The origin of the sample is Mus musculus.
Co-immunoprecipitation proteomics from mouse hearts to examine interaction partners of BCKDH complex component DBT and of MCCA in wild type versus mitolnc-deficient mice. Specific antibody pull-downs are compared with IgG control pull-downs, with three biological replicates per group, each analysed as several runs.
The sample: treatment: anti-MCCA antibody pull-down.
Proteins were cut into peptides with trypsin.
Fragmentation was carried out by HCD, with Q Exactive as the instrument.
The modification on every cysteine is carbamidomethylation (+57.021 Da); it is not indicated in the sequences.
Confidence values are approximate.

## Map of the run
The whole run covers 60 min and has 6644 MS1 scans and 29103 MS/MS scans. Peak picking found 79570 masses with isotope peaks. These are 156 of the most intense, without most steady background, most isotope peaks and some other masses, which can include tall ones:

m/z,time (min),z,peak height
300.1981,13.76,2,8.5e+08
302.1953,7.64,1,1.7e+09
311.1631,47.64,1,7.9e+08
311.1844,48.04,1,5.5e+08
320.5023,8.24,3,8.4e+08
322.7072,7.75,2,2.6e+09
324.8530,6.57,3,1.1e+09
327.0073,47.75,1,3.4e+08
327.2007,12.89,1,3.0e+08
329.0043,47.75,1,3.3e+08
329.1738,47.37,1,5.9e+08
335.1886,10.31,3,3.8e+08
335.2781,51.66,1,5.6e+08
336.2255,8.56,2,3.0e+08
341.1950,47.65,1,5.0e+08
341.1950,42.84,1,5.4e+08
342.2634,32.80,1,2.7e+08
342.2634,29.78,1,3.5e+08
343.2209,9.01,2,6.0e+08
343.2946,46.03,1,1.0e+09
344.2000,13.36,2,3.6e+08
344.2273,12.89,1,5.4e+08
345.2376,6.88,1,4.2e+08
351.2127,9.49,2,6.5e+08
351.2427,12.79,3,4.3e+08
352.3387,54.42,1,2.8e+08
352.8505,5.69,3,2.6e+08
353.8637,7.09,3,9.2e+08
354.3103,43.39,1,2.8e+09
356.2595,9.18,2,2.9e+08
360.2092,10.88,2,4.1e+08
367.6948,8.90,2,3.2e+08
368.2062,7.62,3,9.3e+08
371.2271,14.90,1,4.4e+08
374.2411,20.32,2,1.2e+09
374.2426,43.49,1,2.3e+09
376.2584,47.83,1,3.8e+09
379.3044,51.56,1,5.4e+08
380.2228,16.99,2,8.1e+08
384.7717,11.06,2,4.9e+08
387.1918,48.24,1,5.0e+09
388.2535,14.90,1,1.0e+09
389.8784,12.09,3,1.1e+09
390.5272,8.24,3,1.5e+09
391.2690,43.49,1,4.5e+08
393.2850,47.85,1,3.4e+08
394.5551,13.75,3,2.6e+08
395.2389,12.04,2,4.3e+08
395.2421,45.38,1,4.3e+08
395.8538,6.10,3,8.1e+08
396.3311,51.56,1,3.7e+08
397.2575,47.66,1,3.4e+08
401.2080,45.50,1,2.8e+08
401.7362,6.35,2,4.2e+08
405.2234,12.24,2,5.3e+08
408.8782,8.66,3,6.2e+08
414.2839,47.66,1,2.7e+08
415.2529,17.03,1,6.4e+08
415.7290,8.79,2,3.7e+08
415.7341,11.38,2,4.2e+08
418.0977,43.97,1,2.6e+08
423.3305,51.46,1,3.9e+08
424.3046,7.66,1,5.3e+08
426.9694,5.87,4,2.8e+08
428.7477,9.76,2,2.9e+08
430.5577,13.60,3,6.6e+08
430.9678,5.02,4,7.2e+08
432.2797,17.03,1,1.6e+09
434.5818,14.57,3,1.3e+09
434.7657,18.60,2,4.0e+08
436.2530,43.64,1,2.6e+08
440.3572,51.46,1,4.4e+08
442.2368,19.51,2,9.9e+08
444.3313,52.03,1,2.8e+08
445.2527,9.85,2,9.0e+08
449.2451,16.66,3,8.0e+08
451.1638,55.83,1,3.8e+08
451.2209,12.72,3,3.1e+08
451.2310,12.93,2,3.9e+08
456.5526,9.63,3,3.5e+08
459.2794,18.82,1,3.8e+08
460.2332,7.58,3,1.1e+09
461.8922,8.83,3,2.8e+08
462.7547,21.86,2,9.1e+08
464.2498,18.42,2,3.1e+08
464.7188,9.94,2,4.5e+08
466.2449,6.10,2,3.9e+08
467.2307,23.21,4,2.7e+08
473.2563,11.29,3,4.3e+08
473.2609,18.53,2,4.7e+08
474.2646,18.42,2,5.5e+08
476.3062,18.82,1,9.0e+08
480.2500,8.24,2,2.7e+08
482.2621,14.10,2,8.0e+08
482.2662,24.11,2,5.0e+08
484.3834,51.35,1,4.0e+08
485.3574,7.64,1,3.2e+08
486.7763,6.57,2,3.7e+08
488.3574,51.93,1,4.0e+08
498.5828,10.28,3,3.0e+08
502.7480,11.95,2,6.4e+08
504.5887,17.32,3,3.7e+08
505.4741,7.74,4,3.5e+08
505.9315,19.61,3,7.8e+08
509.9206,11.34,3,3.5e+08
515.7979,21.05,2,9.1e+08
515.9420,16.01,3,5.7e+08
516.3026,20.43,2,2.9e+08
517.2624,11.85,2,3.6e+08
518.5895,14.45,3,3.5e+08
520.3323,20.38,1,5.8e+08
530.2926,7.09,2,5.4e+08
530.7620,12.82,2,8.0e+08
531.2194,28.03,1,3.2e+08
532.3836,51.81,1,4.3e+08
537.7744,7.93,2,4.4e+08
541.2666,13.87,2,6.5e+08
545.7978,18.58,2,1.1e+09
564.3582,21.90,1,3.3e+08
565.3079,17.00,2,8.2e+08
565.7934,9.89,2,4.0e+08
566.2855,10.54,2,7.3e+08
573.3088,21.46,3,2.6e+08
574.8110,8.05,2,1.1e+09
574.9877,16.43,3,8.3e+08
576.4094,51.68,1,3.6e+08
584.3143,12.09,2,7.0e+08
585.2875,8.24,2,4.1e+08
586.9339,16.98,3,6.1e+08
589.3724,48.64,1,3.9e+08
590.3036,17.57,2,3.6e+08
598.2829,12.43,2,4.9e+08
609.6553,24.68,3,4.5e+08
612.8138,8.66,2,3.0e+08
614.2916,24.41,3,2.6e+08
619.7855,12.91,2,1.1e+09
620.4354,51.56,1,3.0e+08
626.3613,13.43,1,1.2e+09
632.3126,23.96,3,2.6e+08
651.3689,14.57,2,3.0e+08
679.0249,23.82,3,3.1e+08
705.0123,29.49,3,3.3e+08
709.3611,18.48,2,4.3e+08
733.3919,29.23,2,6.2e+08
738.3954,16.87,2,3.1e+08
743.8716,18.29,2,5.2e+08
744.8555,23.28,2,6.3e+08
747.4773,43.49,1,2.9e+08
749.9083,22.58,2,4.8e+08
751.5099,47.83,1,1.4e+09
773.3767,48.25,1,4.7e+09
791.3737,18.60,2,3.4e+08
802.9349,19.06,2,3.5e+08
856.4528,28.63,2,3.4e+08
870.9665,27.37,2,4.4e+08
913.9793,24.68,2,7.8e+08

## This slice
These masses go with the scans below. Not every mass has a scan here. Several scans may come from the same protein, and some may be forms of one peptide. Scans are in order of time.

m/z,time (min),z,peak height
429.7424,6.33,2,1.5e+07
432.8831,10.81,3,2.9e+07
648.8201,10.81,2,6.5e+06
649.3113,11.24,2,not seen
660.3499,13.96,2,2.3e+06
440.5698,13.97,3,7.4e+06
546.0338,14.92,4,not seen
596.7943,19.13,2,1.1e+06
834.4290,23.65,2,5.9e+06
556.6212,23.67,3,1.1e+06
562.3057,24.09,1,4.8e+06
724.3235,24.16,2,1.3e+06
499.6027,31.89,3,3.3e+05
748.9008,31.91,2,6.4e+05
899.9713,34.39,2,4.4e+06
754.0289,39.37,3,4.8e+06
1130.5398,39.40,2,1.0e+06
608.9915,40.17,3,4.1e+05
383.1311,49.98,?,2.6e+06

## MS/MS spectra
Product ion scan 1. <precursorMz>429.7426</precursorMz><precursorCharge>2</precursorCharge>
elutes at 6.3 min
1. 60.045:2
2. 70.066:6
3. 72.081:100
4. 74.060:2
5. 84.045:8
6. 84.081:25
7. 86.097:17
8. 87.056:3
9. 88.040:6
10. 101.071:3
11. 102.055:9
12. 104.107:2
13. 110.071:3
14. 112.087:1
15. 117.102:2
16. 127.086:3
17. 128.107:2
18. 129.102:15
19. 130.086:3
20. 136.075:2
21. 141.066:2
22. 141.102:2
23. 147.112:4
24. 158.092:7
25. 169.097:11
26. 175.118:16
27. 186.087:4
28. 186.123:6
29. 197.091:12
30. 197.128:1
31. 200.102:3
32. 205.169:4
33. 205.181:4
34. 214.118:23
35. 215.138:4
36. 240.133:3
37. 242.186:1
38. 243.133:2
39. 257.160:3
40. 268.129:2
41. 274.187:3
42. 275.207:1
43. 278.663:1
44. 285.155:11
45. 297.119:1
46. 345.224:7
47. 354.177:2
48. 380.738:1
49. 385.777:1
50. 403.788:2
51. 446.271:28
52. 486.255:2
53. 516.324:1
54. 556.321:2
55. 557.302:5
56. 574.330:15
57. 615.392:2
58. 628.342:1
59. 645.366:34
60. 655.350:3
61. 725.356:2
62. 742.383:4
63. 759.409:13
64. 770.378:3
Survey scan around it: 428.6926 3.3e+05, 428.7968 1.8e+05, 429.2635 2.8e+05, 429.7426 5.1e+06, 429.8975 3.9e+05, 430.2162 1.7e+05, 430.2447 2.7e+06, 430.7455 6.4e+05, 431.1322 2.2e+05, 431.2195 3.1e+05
Peak labels: 72.081 (imm V); 74.060 (imm T); 84.045 (imm Q-NH3); 87.056 (imm N); 101.071 (imm Q); 112.087 (imm R-NH3); 158.092 (y1-NH3); 175.118 (y1); 186.087 (int NA); 186.123 (a2); 197.091 (b2-NH3); 200.102 (int AQ); 214.118 (b2); 257.160 (a3); 268.129 (b3-NH3); 274.187 (y2); 278.663 (y5-H2O++); 285.155 (b3); 345.224 (y3); 446.271 (y4); 556.321 (y5-H2O); 557.302 (y5-NH3); 574.330 (y5); 628.342 (y6-NH3); 645.366 (y6); 742.383 (y7-NH3); 759.409 (y7)
Possible identities:
- VNAQTAVR [0.99]

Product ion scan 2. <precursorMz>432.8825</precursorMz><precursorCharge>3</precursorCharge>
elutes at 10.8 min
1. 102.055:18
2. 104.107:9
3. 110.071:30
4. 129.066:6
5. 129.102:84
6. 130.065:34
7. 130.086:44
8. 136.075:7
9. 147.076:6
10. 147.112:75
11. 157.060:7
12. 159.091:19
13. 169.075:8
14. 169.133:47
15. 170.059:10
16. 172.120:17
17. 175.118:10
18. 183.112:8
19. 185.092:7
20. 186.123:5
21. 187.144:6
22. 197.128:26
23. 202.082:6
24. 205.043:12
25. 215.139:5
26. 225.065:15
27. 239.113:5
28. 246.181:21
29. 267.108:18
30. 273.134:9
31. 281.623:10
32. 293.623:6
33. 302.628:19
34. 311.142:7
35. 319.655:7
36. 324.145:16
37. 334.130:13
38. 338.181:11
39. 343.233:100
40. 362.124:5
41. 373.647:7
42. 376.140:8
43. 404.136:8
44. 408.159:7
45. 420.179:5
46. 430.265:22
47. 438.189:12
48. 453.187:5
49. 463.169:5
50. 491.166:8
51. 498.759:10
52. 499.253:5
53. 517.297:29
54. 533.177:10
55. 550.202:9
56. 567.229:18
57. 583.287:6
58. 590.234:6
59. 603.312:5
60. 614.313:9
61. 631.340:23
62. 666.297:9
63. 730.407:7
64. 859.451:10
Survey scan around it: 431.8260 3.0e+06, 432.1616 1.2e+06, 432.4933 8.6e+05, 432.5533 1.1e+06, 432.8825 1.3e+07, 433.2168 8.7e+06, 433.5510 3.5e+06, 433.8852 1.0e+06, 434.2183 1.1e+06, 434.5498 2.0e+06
Peak labels: 102.055 (imm E); 110.071 (imm H); 129.102 (y1-H2O); 130.086 (y1-NH3); 147.112 (y1); 159.091 (imm W); 169.133 (int PV-CO); 172.120 (y3++); 185.092 (int SP); 197.128 (int PV); 202.082 (int NS); 239.113 (int HE-CO); 246.181 (y2); 267.108 (int HE); 273.134 (a2); 324.145 (int WH); 343.233 (y3); 420.179 (b3-H2O); 430.265 (y4); 438.189 (b3); 453.187 (int WHE); 498.759 (y9++); 517.297 (y5); 550.202 (b4-NH3); 567.229 (b4); 583.287 (y10-NH3++); 614.313 (y6-NH3); 631.340 (y6); 666.297 (b5); 730.407 (y7); 859.451 (y8)
Possible identities:
- NWHEVNSSPVK [0.99]

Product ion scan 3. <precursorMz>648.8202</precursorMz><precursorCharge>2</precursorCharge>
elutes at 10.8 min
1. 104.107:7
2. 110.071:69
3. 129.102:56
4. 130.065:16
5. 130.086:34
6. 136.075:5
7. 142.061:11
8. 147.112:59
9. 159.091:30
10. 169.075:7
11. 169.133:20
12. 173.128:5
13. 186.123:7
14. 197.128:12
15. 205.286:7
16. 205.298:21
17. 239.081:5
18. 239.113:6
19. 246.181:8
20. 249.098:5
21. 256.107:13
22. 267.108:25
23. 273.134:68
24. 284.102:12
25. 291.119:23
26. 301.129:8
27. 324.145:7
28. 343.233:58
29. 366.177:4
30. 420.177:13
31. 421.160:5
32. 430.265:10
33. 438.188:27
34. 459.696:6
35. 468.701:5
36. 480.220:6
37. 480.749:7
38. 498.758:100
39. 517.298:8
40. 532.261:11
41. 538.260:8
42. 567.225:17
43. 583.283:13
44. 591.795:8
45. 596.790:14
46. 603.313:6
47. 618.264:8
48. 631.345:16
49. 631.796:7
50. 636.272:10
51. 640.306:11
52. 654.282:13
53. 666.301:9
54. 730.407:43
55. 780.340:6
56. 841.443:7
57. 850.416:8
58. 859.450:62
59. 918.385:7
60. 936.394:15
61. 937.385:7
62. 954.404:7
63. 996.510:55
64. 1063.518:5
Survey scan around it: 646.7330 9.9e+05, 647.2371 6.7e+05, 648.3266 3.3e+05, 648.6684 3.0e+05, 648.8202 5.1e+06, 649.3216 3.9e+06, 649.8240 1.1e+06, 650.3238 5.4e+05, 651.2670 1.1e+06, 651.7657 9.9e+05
The same neutral mass as scan 2, at another charge and at about the same time. The peaks in common include that scan's y2, y3, y4, y5, y6, y7, y8 and y9++.
Peak labels: 110.071 (imm H); 129.102 (y1-H2O); 130.086 (y1-NH3); 147.112 (y1); 159.091 (imm W); 169.133 (int PV-CO); 197.128 (int PV); 239.113 (int HE-CO); 246.181 (y2); 249.098 (int HE-H2O); 267.108 (int HE); 273.134 (a2); 284.102 (b2-NH3); 301.129 (b2); 324.145 (int WH); 343.233 (y3); 366.177 (int HEV); 420.177 (b3-H2O); 421.160 (b3-NH3); 430.265 (y4); 438.188 (b3); 468.701 (b8-H2O++); 480.220 (int HEVN); 498.758 (y9++); 517.298 (y5); 567.225 (b4); 583.283 (y10-NH3++); 591.795 (y10++); 631.345 (y6); 640.306 (parent-NH3++); 666.301 (b5); 730.407 (y7); 780.340 (b6); 841.443 (y8-H2O); 859.450 (y8); 936.394 (b8-H2O); 937.385 (b8-NH3); 954.404 (b8); 996.510 (y9)
Possible identities:
- NWHEVNSSPVK [0.99]

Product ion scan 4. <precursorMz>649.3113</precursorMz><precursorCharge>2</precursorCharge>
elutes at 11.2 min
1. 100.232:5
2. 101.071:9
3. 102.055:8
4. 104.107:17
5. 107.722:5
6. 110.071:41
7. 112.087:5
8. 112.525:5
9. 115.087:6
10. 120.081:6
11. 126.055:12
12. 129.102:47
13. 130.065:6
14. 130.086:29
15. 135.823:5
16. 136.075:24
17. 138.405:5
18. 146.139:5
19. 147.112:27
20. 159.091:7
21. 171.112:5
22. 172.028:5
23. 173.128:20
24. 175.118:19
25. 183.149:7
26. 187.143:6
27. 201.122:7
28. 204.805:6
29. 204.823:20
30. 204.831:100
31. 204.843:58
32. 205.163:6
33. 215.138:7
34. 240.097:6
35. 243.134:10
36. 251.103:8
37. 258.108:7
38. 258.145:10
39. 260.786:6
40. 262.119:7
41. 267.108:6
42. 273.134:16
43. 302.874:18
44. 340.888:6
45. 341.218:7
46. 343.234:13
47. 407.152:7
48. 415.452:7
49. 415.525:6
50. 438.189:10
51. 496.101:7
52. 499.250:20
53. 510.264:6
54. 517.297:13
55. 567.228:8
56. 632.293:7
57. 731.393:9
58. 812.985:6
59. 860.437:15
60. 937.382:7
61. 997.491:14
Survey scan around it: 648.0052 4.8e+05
Compared with scan 3, this peptide measures about 0.98 Da heavier. The peaks in common include that scan's b3, b4, y1, y3 and y5. Moved by the same mass, divided by the ion's charge: scan 3's y7 to 731.393, y8 to 860.437, y9 to 997.491, y9++ to 499.250.
Peak labels: 102.055 (imm E); 110.071 (imm H); 129.102 (y1-H2O); 130.086 (y1-NH3); 147.112 (y1); 159.091 (imm W); 273.134 (a2); 343.234 (y3); 438.189 (b3); 499.250 (y9++); 517.297 (y5); 567.228 (b4); 731.393 (y7); 860.437 (y8); 937.382 (b8-H2O); 997.491 (y9)
Possible identities:
- NWHEVN[Deamidated]SSPVK [0.98]

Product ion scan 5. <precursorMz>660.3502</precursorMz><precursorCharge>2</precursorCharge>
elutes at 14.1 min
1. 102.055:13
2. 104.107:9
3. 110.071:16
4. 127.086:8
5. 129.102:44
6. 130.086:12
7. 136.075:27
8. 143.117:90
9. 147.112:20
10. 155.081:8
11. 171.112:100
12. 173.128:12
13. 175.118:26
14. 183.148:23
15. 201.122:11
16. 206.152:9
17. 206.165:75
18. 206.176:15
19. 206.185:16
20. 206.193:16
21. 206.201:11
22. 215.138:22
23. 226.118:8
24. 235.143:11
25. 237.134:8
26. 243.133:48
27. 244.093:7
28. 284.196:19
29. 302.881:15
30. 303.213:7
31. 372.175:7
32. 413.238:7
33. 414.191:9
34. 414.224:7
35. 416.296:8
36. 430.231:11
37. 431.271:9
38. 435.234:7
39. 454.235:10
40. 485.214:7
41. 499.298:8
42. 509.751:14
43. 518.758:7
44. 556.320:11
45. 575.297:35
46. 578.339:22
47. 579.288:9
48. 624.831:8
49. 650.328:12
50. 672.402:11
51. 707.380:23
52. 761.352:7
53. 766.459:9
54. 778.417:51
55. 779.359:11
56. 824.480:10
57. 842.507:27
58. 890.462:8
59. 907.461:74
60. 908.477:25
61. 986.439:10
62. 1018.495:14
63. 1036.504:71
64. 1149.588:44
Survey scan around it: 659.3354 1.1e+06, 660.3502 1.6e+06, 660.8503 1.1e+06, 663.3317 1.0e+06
Peak labels: 102.055 (imm E); 129.102 (y1-H2O); 130.086 (y1-NH3); 143.117 (a2); 147.112 (y1); 171.112 (b2); 215.138 (int LE-CO); 243.133 (int LE); 284.196 (b3); 303.213 (y2); 372.175 (int LEE); 413.238 (b4); 431.271 (y3); 454.235 (y7++); 509.751 (y8-H2O++); 518.758 (y8++); 575.297 (y9++); 578.339 (y4); 624.831 (y10++); 707.380 (y5); 778.417 (y6); 907.461 (y7); 1018.495 (y8-H2O); 1036.504 (y8); 1149.588 (y9)
Possible identities:
- AVLEEAEFQRK [0.99]

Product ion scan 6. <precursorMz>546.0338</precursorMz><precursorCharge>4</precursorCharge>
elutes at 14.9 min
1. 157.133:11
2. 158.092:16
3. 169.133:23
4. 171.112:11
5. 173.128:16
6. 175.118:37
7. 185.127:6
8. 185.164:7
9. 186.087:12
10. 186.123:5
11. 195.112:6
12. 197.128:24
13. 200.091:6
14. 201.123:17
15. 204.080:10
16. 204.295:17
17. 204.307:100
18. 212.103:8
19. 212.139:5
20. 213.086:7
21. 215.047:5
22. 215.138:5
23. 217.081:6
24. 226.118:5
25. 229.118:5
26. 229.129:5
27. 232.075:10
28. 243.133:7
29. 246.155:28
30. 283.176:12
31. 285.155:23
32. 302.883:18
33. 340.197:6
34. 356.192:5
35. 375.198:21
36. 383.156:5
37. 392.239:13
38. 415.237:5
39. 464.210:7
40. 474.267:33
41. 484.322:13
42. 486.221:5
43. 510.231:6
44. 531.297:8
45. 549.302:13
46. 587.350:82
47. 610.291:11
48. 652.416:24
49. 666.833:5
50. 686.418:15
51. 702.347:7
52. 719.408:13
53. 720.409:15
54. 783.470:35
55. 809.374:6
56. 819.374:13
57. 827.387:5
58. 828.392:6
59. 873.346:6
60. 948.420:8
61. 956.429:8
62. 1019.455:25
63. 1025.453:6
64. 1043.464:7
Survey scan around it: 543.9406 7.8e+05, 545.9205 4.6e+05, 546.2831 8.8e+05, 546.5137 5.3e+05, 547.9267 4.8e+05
Peak labels: 158.092 (y1-NH3); 171.112 (b2); 175.118 (y1); 212.103 (int GPG); 229.129 (y2-NH3); 246.155 (y2); 283.176 (int PGK); 285.155 (b3); 340.197 (int GPGK); 356.192 (b4); 375.198 (y3); 392.239 (y7++); 474.267 (y4); 587.350 (y5); 686.418 (y6); 783.470 (y7)
Possible identities:
- AVNASGPGKPSDTSEPVLVEAR [0.90]

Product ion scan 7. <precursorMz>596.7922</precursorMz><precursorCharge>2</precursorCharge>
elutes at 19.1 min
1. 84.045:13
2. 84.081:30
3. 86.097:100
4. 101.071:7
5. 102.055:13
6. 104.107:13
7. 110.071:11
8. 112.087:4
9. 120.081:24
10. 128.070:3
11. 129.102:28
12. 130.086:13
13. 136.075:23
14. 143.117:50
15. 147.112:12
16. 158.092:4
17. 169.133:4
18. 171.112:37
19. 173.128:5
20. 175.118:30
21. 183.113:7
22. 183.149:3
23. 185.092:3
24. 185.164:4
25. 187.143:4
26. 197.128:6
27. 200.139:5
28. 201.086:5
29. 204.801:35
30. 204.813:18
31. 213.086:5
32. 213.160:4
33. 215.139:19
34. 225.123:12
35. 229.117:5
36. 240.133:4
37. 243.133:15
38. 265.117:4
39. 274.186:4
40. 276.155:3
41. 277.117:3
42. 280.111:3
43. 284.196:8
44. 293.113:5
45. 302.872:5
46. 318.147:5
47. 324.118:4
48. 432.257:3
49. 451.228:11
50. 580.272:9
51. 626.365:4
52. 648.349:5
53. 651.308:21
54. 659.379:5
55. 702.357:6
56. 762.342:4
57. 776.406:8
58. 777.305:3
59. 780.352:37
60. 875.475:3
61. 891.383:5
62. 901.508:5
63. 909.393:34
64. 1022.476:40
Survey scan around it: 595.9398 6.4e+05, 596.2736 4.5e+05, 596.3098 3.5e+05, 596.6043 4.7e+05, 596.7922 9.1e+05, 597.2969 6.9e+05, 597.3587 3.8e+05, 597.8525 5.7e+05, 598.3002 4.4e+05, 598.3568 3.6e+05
Compared with scan 5, this peptide measures about 127.12 Da lighter. The peaks in common include that scan's b2 and b3. Moved by the same mass: scan 5's y4 to 451.228 (y3 here), y5 to 580.272 (y4 here), y6 to 651.308 (y5 here), y7 to 780.352 (y6 here), y8 to 909.393 (y7 here).
Peak labels: 84.045 (imm E-H2O); 86.097 (imm L/I); 102.055 (imm E); 112.087 (imm R-NH3); 120.081 (imm F); 143.117 (a2); 158.092 (y1-NH3); 171.112 (b2); 175.118 (y1); 185.164 (int VL-CO); 201.086 (int EA); 213.160 (int VL); 215.139 (int LE-CO); 225.123 (int LE-H2O); 243.133 (int LE); 277.117 (int EF); 284.196 (b3); 451.228 (y3); 580.272 (y4); 651.308 (y5); 762.342 (y6-H2O); 780.352 (y6); 891.383 (y7-H2O); 909.393 (y7); 1022.476 (y8)
Possible identities:
- AVLEEAEFQ[Deamidated]R [0.98]

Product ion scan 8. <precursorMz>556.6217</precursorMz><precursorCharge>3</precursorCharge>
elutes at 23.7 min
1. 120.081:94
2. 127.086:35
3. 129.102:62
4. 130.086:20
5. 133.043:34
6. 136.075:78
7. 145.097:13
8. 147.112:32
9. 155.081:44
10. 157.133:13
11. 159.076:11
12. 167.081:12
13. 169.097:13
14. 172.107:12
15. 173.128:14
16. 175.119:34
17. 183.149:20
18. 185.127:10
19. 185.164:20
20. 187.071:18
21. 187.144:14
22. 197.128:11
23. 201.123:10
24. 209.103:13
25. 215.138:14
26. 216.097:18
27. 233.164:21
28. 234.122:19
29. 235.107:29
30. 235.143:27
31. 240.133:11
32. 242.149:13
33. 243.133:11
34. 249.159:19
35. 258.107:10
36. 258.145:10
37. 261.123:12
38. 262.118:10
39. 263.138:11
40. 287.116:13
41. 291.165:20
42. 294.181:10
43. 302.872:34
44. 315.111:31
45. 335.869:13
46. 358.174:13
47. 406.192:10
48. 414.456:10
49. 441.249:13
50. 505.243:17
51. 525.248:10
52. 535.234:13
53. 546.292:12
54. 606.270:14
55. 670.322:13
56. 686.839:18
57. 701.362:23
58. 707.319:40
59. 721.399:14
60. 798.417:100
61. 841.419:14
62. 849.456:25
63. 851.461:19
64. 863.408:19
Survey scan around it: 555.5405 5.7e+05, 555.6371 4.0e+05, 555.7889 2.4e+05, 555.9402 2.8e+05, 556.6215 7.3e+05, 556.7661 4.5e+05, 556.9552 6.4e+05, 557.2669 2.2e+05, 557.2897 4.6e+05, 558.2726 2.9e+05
Peak labels: 129.102 (y1-H2O); 130.086 (y1-NH3); 136.075 (imm Y); 147.112 (y1); 235.143 (a2); 240.133 (int GVT-H2O); 258.145 (int GVT); 263.138 (b2); 291.165 (y3); 406.192 (y4); 535.234 (y5); 546.292 (b5-H2O); 606.270 (y6); 707.319 (y7); 863.408 (y9)
Possible identities:
- YVSLTIQGVTAEDSGK [0.99]

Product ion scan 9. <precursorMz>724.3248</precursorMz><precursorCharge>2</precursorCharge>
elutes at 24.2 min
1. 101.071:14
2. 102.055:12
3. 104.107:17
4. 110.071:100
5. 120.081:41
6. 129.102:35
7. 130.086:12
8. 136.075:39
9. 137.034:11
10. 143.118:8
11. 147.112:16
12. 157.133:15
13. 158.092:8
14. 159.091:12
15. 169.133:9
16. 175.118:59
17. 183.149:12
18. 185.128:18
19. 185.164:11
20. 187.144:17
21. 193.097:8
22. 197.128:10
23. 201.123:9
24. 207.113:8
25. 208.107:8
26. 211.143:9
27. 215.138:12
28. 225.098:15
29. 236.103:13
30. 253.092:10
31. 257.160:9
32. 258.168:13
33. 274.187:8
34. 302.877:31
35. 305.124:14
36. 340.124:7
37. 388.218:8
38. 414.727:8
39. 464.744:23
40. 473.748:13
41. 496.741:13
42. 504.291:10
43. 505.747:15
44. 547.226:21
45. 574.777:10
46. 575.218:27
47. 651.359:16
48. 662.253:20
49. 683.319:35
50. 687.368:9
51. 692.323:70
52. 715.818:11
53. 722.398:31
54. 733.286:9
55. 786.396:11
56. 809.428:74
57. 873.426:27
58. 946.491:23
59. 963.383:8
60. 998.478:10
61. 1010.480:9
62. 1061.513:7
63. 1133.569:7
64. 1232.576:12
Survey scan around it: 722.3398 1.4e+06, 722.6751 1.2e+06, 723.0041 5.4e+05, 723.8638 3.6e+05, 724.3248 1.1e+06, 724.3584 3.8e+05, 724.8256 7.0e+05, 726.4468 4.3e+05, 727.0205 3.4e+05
Peak labels: none made
Possible identities: not identified

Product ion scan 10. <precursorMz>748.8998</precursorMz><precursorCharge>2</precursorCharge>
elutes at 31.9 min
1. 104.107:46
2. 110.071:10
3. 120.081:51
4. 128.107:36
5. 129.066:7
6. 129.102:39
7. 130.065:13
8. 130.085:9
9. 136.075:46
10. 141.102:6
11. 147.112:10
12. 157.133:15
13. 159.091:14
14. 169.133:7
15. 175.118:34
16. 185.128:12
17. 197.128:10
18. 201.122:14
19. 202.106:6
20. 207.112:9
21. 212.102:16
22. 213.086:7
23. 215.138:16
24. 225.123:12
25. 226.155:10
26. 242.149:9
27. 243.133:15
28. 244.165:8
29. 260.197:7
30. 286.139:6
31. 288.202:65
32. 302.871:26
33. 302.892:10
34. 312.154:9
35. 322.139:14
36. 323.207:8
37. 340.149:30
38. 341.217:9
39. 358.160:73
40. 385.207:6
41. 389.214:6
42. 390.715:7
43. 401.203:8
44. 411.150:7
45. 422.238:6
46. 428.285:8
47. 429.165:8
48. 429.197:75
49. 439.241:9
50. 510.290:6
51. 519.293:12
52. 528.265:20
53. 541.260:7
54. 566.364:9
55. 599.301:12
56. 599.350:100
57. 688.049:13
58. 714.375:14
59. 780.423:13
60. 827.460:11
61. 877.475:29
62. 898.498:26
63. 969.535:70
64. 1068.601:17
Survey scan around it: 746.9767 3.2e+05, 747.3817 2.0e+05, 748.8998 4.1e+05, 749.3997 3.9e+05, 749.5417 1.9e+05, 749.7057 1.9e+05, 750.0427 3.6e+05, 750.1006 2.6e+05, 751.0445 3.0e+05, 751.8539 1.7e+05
Peak labels: 128.107 (a1); 157.133 (int AL-CO); 169.133 (int PV-CO); 175.118 (y1); 185.128 (int AL); 197.128 (int PV); 213.086 (int DP); 215.138 (a2); 225.123 (b2-H2O); 242.149 (int AVA); 243.133 (b2); 286.139 (int DAV); 288.202 (y2); 312.154 (int DPV); 340.149 (b3-H2O); 358.160 (b3); 401.203 (a4); 429.197 (b4); 528.265 (b5); 599.301 (b6); 599.350 (y5); 714.375 (y6); 827.460 (y7); 898.498 (y8); 969.535 (y9); 1068.601 (y10)
Possible identities:
- [Acetyl]-ISDAVAALDPVDLR [0.90]

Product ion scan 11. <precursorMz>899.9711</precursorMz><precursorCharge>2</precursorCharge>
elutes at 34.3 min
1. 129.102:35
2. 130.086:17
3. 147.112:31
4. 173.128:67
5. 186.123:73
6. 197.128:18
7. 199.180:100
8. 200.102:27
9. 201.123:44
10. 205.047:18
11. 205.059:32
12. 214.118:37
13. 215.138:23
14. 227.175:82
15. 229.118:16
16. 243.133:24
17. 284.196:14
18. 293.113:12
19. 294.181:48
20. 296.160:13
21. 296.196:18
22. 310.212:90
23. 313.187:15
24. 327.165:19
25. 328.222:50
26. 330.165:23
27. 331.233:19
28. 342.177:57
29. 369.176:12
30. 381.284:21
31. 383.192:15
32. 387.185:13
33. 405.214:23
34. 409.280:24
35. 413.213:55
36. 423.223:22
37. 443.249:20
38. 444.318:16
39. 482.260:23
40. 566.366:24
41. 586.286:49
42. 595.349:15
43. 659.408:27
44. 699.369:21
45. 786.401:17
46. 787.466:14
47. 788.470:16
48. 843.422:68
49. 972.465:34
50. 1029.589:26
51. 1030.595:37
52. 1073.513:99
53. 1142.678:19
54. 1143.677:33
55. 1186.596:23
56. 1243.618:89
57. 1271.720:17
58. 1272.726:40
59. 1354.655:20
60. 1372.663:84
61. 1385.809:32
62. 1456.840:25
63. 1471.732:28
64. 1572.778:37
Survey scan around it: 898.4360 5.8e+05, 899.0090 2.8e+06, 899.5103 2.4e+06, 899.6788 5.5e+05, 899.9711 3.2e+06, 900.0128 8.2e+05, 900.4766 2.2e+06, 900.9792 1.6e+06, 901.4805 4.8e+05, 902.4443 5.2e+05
Peak labels: 129.102 (y1-H2O); 130.086 (y1-NH3); 147.112 (y1); 173.128 (int TV-CO); 197.128 (int LT-H2O); 199.180 (a2); 201.123 (int TV); 215.138 (int LT); 227.175 (b2); 229.118 (int VE); 293.113 (int YE); 294.181 (y2); 310.212 (b3-H2O); 328.222 (b3); 330.165 (int TVE); 387.185 (int TVEG); 405.214 (y3-H2O); 409.280 (b4-H2O); 423.223 (y3); 443.249 (int LTVE); 586.286 (y4); 595.349 (b6-H2O); 699.369 (y5); 786.401 (y6); 843.422 (y7); 972.465 (y8); 1073.513 (y9); 1186.596 (y10); 1243.618 (y11); 1354.655 (y12-H2O); 1372.663 (y12); 1471.732 (y13); 1572.778 (y14)
Possible identities:
- ILTVEGLTEGSLYEFK [0.90]
Another precursor seems to contribute: NVQALEIELQSQLALK, 2+, precursor 899.01. Ions: 214.118 (b2); 331.233 (y3); 342.177 (b3); 413.213 (b4); 444.318 (y4); 659.408 (y6); 787.466 (y7); 1029.589 (y9); 1142.678 (y10); 1271.720 (y11)

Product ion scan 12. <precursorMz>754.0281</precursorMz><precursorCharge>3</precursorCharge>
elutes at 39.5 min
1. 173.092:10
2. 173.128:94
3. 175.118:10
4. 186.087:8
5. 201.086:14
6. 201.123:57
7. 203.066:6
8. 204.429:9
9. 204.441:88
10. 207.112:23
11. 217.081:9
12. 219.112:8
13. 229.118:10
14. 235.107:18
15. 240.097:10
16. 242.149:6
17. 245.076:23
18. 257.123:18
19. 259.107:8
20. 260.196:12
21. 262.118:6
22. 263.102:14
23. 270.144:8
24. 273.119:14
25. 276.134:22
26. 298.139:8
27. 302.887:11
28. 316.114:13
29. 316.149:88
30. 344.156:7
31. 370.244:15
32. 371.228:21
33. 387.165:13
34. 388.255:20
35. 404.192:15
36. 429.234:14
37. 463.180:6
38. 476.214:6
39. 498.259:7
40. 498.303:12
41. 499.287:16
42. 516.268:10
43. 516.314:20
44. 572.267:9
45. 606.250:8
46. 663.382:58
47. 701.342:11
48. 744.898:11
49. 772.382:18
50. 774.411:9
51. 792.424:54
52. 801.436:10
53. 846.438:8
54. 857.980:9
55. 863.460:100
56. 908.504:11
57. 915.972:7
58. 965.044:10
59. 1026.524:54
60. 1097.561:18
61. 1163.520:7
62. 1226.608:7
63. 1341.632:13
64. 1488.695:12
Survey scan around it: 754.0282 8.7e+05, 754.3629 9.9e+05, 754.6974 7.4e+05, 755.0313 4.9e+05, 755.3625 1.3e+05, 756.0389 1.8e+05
Peak labels: 173.092 (int EA-CO); 173.128 (a2); 186.087 (int GQ); 201.086 (int EA); 201.123 (b2); 207.112 (int AY-CO); 217.081 (int DE-CO); 219.112 (int AF); 229.118 (int LD); 235.107 (int AY); 242.149 (int QL); 245.076 (int DE); 257.123 (int QQ); 260.196 (y2); 263.102 (int FD); 273.119 (int SGQ); 276.134 (int FQ); 298.139 (b3-H2O); 316.114 (int DEA); 316.149 (b3); 344.156 (int SGQA); 370.244 (y3-H2O); 371.228 (y3-NH3); 388.255 (y3); 404.192 (int FQQ); 429.234 (b4); 463.180 (int AFDE); 476.214 (int AEFQ); 498.259 (b5-H2O); 498.303 (y4-H2O); 499.287 (y4-NH3); 516.268 (b5); 516.314 (y4); 663.382 (y5); 701.342 (b7); 772.382 (b8); 774.411 (y6-H2O); 792.424 (y6); 846.438 (y7-NH3); 863.460 (y7); 1026.524 (y8); 1097.561 (y9); 1163.520 (b11); 1226.608 (y10); 1341.632 (y11); 1488.695 (y12)
Possible identities:
- SLDLSGQAFDEAYAEFQQLK [0.99]

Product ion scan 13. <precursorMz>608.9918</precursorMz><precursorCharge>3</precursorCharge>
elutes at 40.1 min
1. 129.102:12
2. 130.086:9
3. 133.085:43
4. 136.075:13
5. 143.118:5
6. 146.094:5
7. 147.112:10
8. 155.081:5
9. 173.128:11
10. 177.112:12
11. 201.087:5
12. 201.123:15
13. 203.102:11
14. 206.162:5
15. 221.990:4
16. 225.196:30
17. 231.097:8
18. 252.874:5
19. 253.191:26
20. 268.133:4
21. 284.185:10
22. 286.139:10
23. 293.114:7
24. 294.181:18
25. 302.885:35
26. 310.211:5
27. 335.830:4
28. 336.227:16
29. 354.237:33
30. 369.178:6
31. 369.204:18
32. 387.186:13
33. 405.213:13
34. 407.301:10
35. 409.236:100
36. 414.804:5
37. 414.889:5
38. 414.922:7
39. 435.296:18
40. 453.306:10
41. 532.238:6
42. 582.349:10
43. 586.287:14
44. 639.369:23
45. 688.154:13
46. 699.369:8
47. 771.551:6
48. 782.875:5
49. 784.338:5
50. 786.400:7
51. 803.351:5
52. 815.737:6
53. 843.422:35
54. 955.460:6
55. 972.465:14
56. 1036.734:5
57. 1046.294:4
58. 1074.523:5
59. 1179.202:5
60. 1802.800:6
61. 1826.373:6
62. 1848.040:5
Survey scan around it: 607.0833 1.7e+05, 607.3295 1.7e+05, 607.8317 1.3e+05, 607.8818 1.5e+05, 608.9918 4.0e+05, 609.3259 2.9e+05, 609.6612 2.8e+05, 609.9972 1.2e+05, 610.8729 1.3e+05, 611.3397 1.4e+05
Relative to scan 11, this peptide measures about 26.03 Da heavier. Recurring here: scan 11's y1, y2, y4, y5, y6, y7 and y8.
Peak labels: 129.102 (y1-H2O); 130.086 (y1-NH3); 136.075 (imm Y); 147.112 (y1); 225.196 (a2); 253.191 (b2); 286.139 (int VEG); 294.181 (y2); 336.227 (b3-H2O); 354.237 (b3); 387.186 (int TVEG); 405.213 (y3-H2O); 435.296 (b4-H2O); 453.306 (b4); 582.349 (b5); 586.287 (y4); 639.369 (b6); 699.369 (y5); 786.400 (y6); 843.422 (y7); 972.465 (y8)
Possible identities:
- [Delta:H(2)C(2)]-ILTVEGLTEGSLYEFK [0.90]

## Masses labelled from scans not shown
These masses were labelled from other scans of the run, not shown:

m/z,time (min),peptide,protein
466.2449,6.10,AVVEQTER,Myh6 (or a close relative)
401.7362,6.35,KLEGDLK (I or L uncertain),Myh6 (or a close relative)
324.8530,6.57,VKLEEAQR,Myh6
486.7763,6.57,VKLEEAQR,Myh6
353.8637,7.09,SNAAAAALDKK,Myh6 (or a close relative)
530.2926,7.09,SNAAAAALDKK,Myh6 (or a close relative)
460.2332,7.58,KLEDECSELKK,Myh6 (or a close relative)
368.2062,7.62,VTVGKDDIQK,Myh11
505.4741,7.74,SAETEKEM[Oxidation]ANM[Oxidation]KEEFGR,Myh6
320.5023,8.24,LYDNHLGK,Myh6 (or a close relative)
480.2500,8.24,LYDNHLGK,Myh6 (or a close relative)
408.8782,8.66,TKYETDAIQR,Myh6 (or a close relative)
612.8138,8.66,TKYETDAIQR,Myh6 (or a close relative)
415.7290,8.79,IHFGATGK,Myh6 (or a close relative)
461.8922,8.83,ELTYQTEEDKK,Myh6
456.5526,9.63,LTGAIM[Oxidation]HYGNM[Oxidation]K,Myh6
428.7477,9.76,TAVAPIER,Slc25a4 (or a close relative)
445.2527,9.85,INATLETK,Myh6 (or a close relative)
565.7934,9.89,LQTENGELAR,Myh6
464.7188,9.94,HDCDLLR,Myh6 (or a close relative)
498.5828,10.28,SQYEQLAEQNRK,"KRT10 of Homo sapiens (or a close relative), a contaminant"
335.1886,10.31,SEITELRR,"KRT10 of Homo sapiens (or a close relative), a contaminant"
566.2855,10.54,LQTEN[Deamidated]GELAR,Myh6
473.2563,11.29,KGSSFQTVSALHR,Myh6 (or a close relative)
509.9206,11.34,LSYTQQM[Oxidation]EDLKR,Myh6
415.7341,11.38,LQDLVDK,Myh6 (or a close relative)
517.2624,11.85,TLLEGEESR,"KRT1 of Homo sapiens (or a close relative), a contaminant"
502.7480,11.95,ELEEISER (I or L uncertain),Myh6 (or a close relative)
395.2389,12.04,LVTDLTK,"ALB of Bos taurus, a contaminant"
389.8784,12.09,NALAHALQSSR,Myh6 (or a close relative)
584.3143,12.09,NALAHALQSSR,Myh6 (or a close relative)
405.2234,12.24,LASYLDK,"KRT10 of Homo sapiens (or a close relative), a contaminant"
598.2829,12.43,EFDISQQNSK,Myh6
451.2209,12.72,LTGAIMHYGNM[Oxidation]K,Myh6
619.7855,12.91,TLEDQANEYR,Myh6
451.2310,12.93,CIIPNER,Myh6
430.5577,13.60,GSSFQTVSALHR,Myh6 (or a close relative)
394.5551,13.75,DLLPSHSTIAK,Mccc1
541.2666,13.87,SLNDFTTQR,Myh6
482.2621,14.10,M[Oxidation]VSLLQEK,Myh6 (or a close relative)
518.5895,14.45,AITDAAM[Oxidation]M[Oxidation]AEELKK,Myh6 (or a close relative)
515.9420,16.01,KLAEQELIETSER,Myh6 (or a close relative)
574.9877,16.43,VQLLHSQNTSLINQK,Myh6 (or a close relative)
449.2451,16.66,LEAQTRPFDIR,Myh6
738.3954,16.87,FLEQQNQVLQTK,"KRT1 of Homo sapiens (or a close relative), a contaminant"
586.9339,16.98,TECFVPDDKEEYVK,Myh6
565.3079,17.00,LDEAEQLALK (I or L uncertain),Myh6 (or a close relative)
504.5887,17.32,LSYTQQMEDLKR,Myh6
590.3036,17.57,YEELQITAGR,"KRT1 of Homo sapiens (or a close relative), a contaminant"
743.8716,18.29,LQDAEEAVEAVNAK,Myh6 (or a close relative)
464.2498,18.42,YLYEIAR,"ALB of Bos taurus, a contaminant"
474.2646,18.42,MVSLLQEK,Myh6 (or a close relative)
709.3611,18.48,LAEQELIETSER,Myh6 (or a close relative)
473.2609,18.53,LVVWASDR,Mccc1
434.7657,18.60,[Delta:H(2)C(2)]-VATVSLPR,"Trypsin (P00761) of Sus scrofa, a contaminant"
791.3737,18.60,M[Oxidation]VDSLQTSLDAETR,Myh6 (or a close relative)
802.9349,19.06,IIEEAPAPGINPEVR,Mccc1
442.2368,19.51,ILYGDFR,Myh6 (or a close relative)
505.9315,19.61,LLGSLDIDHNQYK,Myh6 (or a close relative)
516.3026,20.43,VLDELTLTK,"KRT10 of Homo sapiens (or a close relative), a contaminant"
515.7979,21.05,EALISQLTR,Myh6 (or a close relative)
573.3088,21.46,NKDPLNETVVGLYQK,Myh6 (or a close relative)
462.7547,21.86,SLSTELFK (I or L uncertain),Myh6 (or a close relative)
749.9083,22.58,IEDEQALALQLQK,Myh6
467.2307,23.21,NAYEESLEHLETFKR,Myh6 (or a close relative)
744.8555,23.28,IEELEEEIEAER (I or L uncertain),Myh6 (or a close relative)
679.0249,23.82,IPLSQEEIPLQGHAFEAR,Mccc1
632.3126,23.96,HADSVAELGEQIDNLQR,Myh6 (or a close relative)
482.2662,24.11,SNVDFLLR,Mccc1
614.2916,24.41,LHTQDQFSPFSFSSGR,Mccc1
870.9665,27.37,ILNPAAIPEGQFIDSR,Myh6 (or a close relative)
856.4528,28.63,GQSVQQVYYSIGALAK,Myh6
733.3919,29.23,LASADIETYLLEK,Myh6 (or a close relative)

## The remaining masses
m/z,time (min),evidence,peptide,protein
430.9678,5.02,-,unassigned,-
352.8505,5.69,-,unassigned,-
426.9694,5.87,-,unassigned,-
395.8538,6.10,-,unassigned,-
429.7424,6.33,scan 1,VNAQTAVR,Myom2
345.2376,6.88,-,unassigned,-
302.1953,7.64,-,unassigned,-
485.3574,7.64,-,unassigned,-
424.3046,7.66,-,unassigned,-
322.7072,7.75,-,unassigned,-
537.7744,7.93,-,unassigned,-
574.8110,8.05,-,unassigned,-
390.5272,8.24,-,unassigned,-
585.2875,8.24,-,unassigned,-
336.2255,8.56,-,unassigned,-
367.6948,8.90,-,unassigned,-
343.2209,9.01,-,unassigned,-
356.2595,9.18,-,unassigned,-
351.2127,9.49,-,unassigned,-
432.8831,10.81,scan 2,NWHEVNSSPVK,Myom2
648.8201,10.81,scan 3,NWHEVNSSPVK,Myom2
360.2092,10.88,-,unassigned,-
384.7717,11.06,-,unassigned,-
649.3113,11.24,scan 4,NWHEVN[Deamidated]SSPVK,Myom2
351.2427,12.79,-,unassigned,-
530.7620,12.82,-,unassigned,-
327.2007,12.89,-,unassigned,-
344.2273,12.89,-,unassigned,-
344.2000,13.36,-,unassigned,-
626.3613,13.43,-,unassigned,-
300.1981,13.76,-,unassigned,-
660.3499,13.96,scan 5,AVLEEAEFQRK,Myom2
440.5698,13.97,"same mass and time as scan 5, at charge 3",AVLEEAEFQRK,Myom2
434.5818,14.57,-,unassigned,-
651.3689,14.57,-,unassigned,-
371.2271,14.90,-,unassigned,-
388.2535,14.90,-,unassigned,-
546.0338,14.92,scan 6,AVNASGPGKPSDTSEPVLVEAR,Myom2
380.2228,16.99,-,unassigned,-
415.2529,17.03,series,"likely an ethoxylated polymer, in a series with steps of C2H4O",-
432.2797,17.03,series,"likely an ethoxylated polymer, in a series with steps of C2H4O",-
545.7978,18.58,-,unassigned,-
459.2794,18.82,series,"likely an ethoxylated polymer, in a series with steps of C2H4O",-
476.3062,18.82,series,"likely an ethoxylated polymer, in a series with steps of C2H4O",-
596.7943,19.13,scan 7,AVLEEAEFQ[Deamidated]R,Myom2
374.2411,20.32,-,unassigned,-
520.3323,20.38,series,"likely an ethoxylated polymer, in a series with steps of C2H4O",-
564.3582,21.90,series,"likely an ethoxylated polymer, in a series with steps of C2H4O",-
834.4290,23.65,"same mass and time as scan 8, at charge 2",YVSLTIQGVTAEDSGK,Myom2
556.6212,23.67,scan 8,YVSLTIQGVTAEDSGK,Myom2
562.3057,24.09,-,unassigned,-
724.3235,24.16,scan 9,unassigned,-
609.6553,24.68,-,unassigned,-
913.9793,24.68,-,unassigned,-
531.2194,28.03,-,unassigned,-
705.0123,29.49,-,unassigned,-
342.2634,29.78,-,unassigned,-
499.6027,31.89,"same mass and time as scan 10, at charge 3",[Acetyl]-ISDAVAALDPVDLR,Myom2
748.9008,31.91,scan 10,[Acetyl]-ISDAVAALDPVDLR,Myom2
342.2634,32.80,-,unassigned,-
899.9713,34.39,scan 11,ILTVEGLTEGSLYEFK,Myom2
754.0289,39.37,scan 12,SLDLSGQAFDEAYAEFQQLK,Myom2
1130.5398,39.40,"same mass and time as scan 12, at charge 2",SLDLSGQAFDEAYAEFQQLK,Myom2
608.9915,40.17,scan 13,[Delta:H(2)C(2)]-ILTVEGLTEGSLYEFK,Myom2
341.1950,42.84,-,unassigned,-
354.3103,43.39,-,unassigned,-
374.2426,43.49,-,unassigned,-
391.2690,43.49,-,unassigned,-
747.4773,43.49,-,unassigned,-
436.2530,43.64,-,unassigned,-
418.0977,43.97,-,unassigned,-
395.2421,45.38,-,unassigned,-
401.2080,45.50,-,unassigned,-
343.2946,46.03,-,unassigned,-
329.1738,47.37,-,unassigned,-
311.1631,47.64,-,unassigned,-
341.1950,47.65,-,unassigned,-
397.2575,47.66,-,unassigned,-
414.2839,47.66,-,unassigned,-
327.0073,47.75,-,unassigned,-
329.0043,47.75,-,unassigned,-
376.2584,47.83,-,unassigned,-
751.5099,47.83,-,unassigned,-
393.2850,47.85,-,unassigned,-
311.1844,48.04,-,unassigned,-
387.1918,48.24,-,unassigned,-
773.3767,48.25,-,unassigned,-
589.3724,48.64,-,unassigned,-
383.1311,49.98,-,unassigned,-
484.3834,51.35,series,"likely an ethoxylated polymer, in a series with steps of C2H4O",-
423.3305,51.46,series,"likely an ethoxylated polymer, in a series with steps of C2H4O",-
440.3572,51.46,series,"likely an ethoxylated polymer, in a series with steps of C2H4O",-
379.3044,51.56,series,"likely an ethoxylated polymer, in a series with steps of C2H4O",-
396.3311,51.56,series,"likely an ethoxylated polymer, in a series with steps of C2H4O",-
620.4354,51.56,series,"likely an ethoxylated polymer, in a series with steps of C2H4O",-
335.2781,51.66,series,"likely an ethoxylated polymer, in a series with steps of C2H4O",-
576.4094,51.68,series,"likely an ethoxylated polymer, in a series with steps of C2H4O",-
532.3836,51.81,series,"likely an ethoxylated polymer, in a series with steps of C2H4O",-
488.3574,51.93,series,"likely an ethoxylated polymer, in a series with steps of C2H4O",-
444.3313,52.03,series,"likely an ethoxylated polymer, in a series with steps of C2H4O",-
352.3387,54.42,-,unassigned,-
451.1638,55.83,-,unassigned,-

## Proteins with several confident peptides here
- Scans 1, 2, 3, 4, 5, 6, 7, 8, 10, 11, 12 and 13: 9 peptides of Myomesin 2 (Myom2, Q14BI5). These scans cover residues 471-484, 559-566, 756-766, 769-784, 889-910, 1112-1122, 1315-1334 and 1400-1415 of its 1463 residues.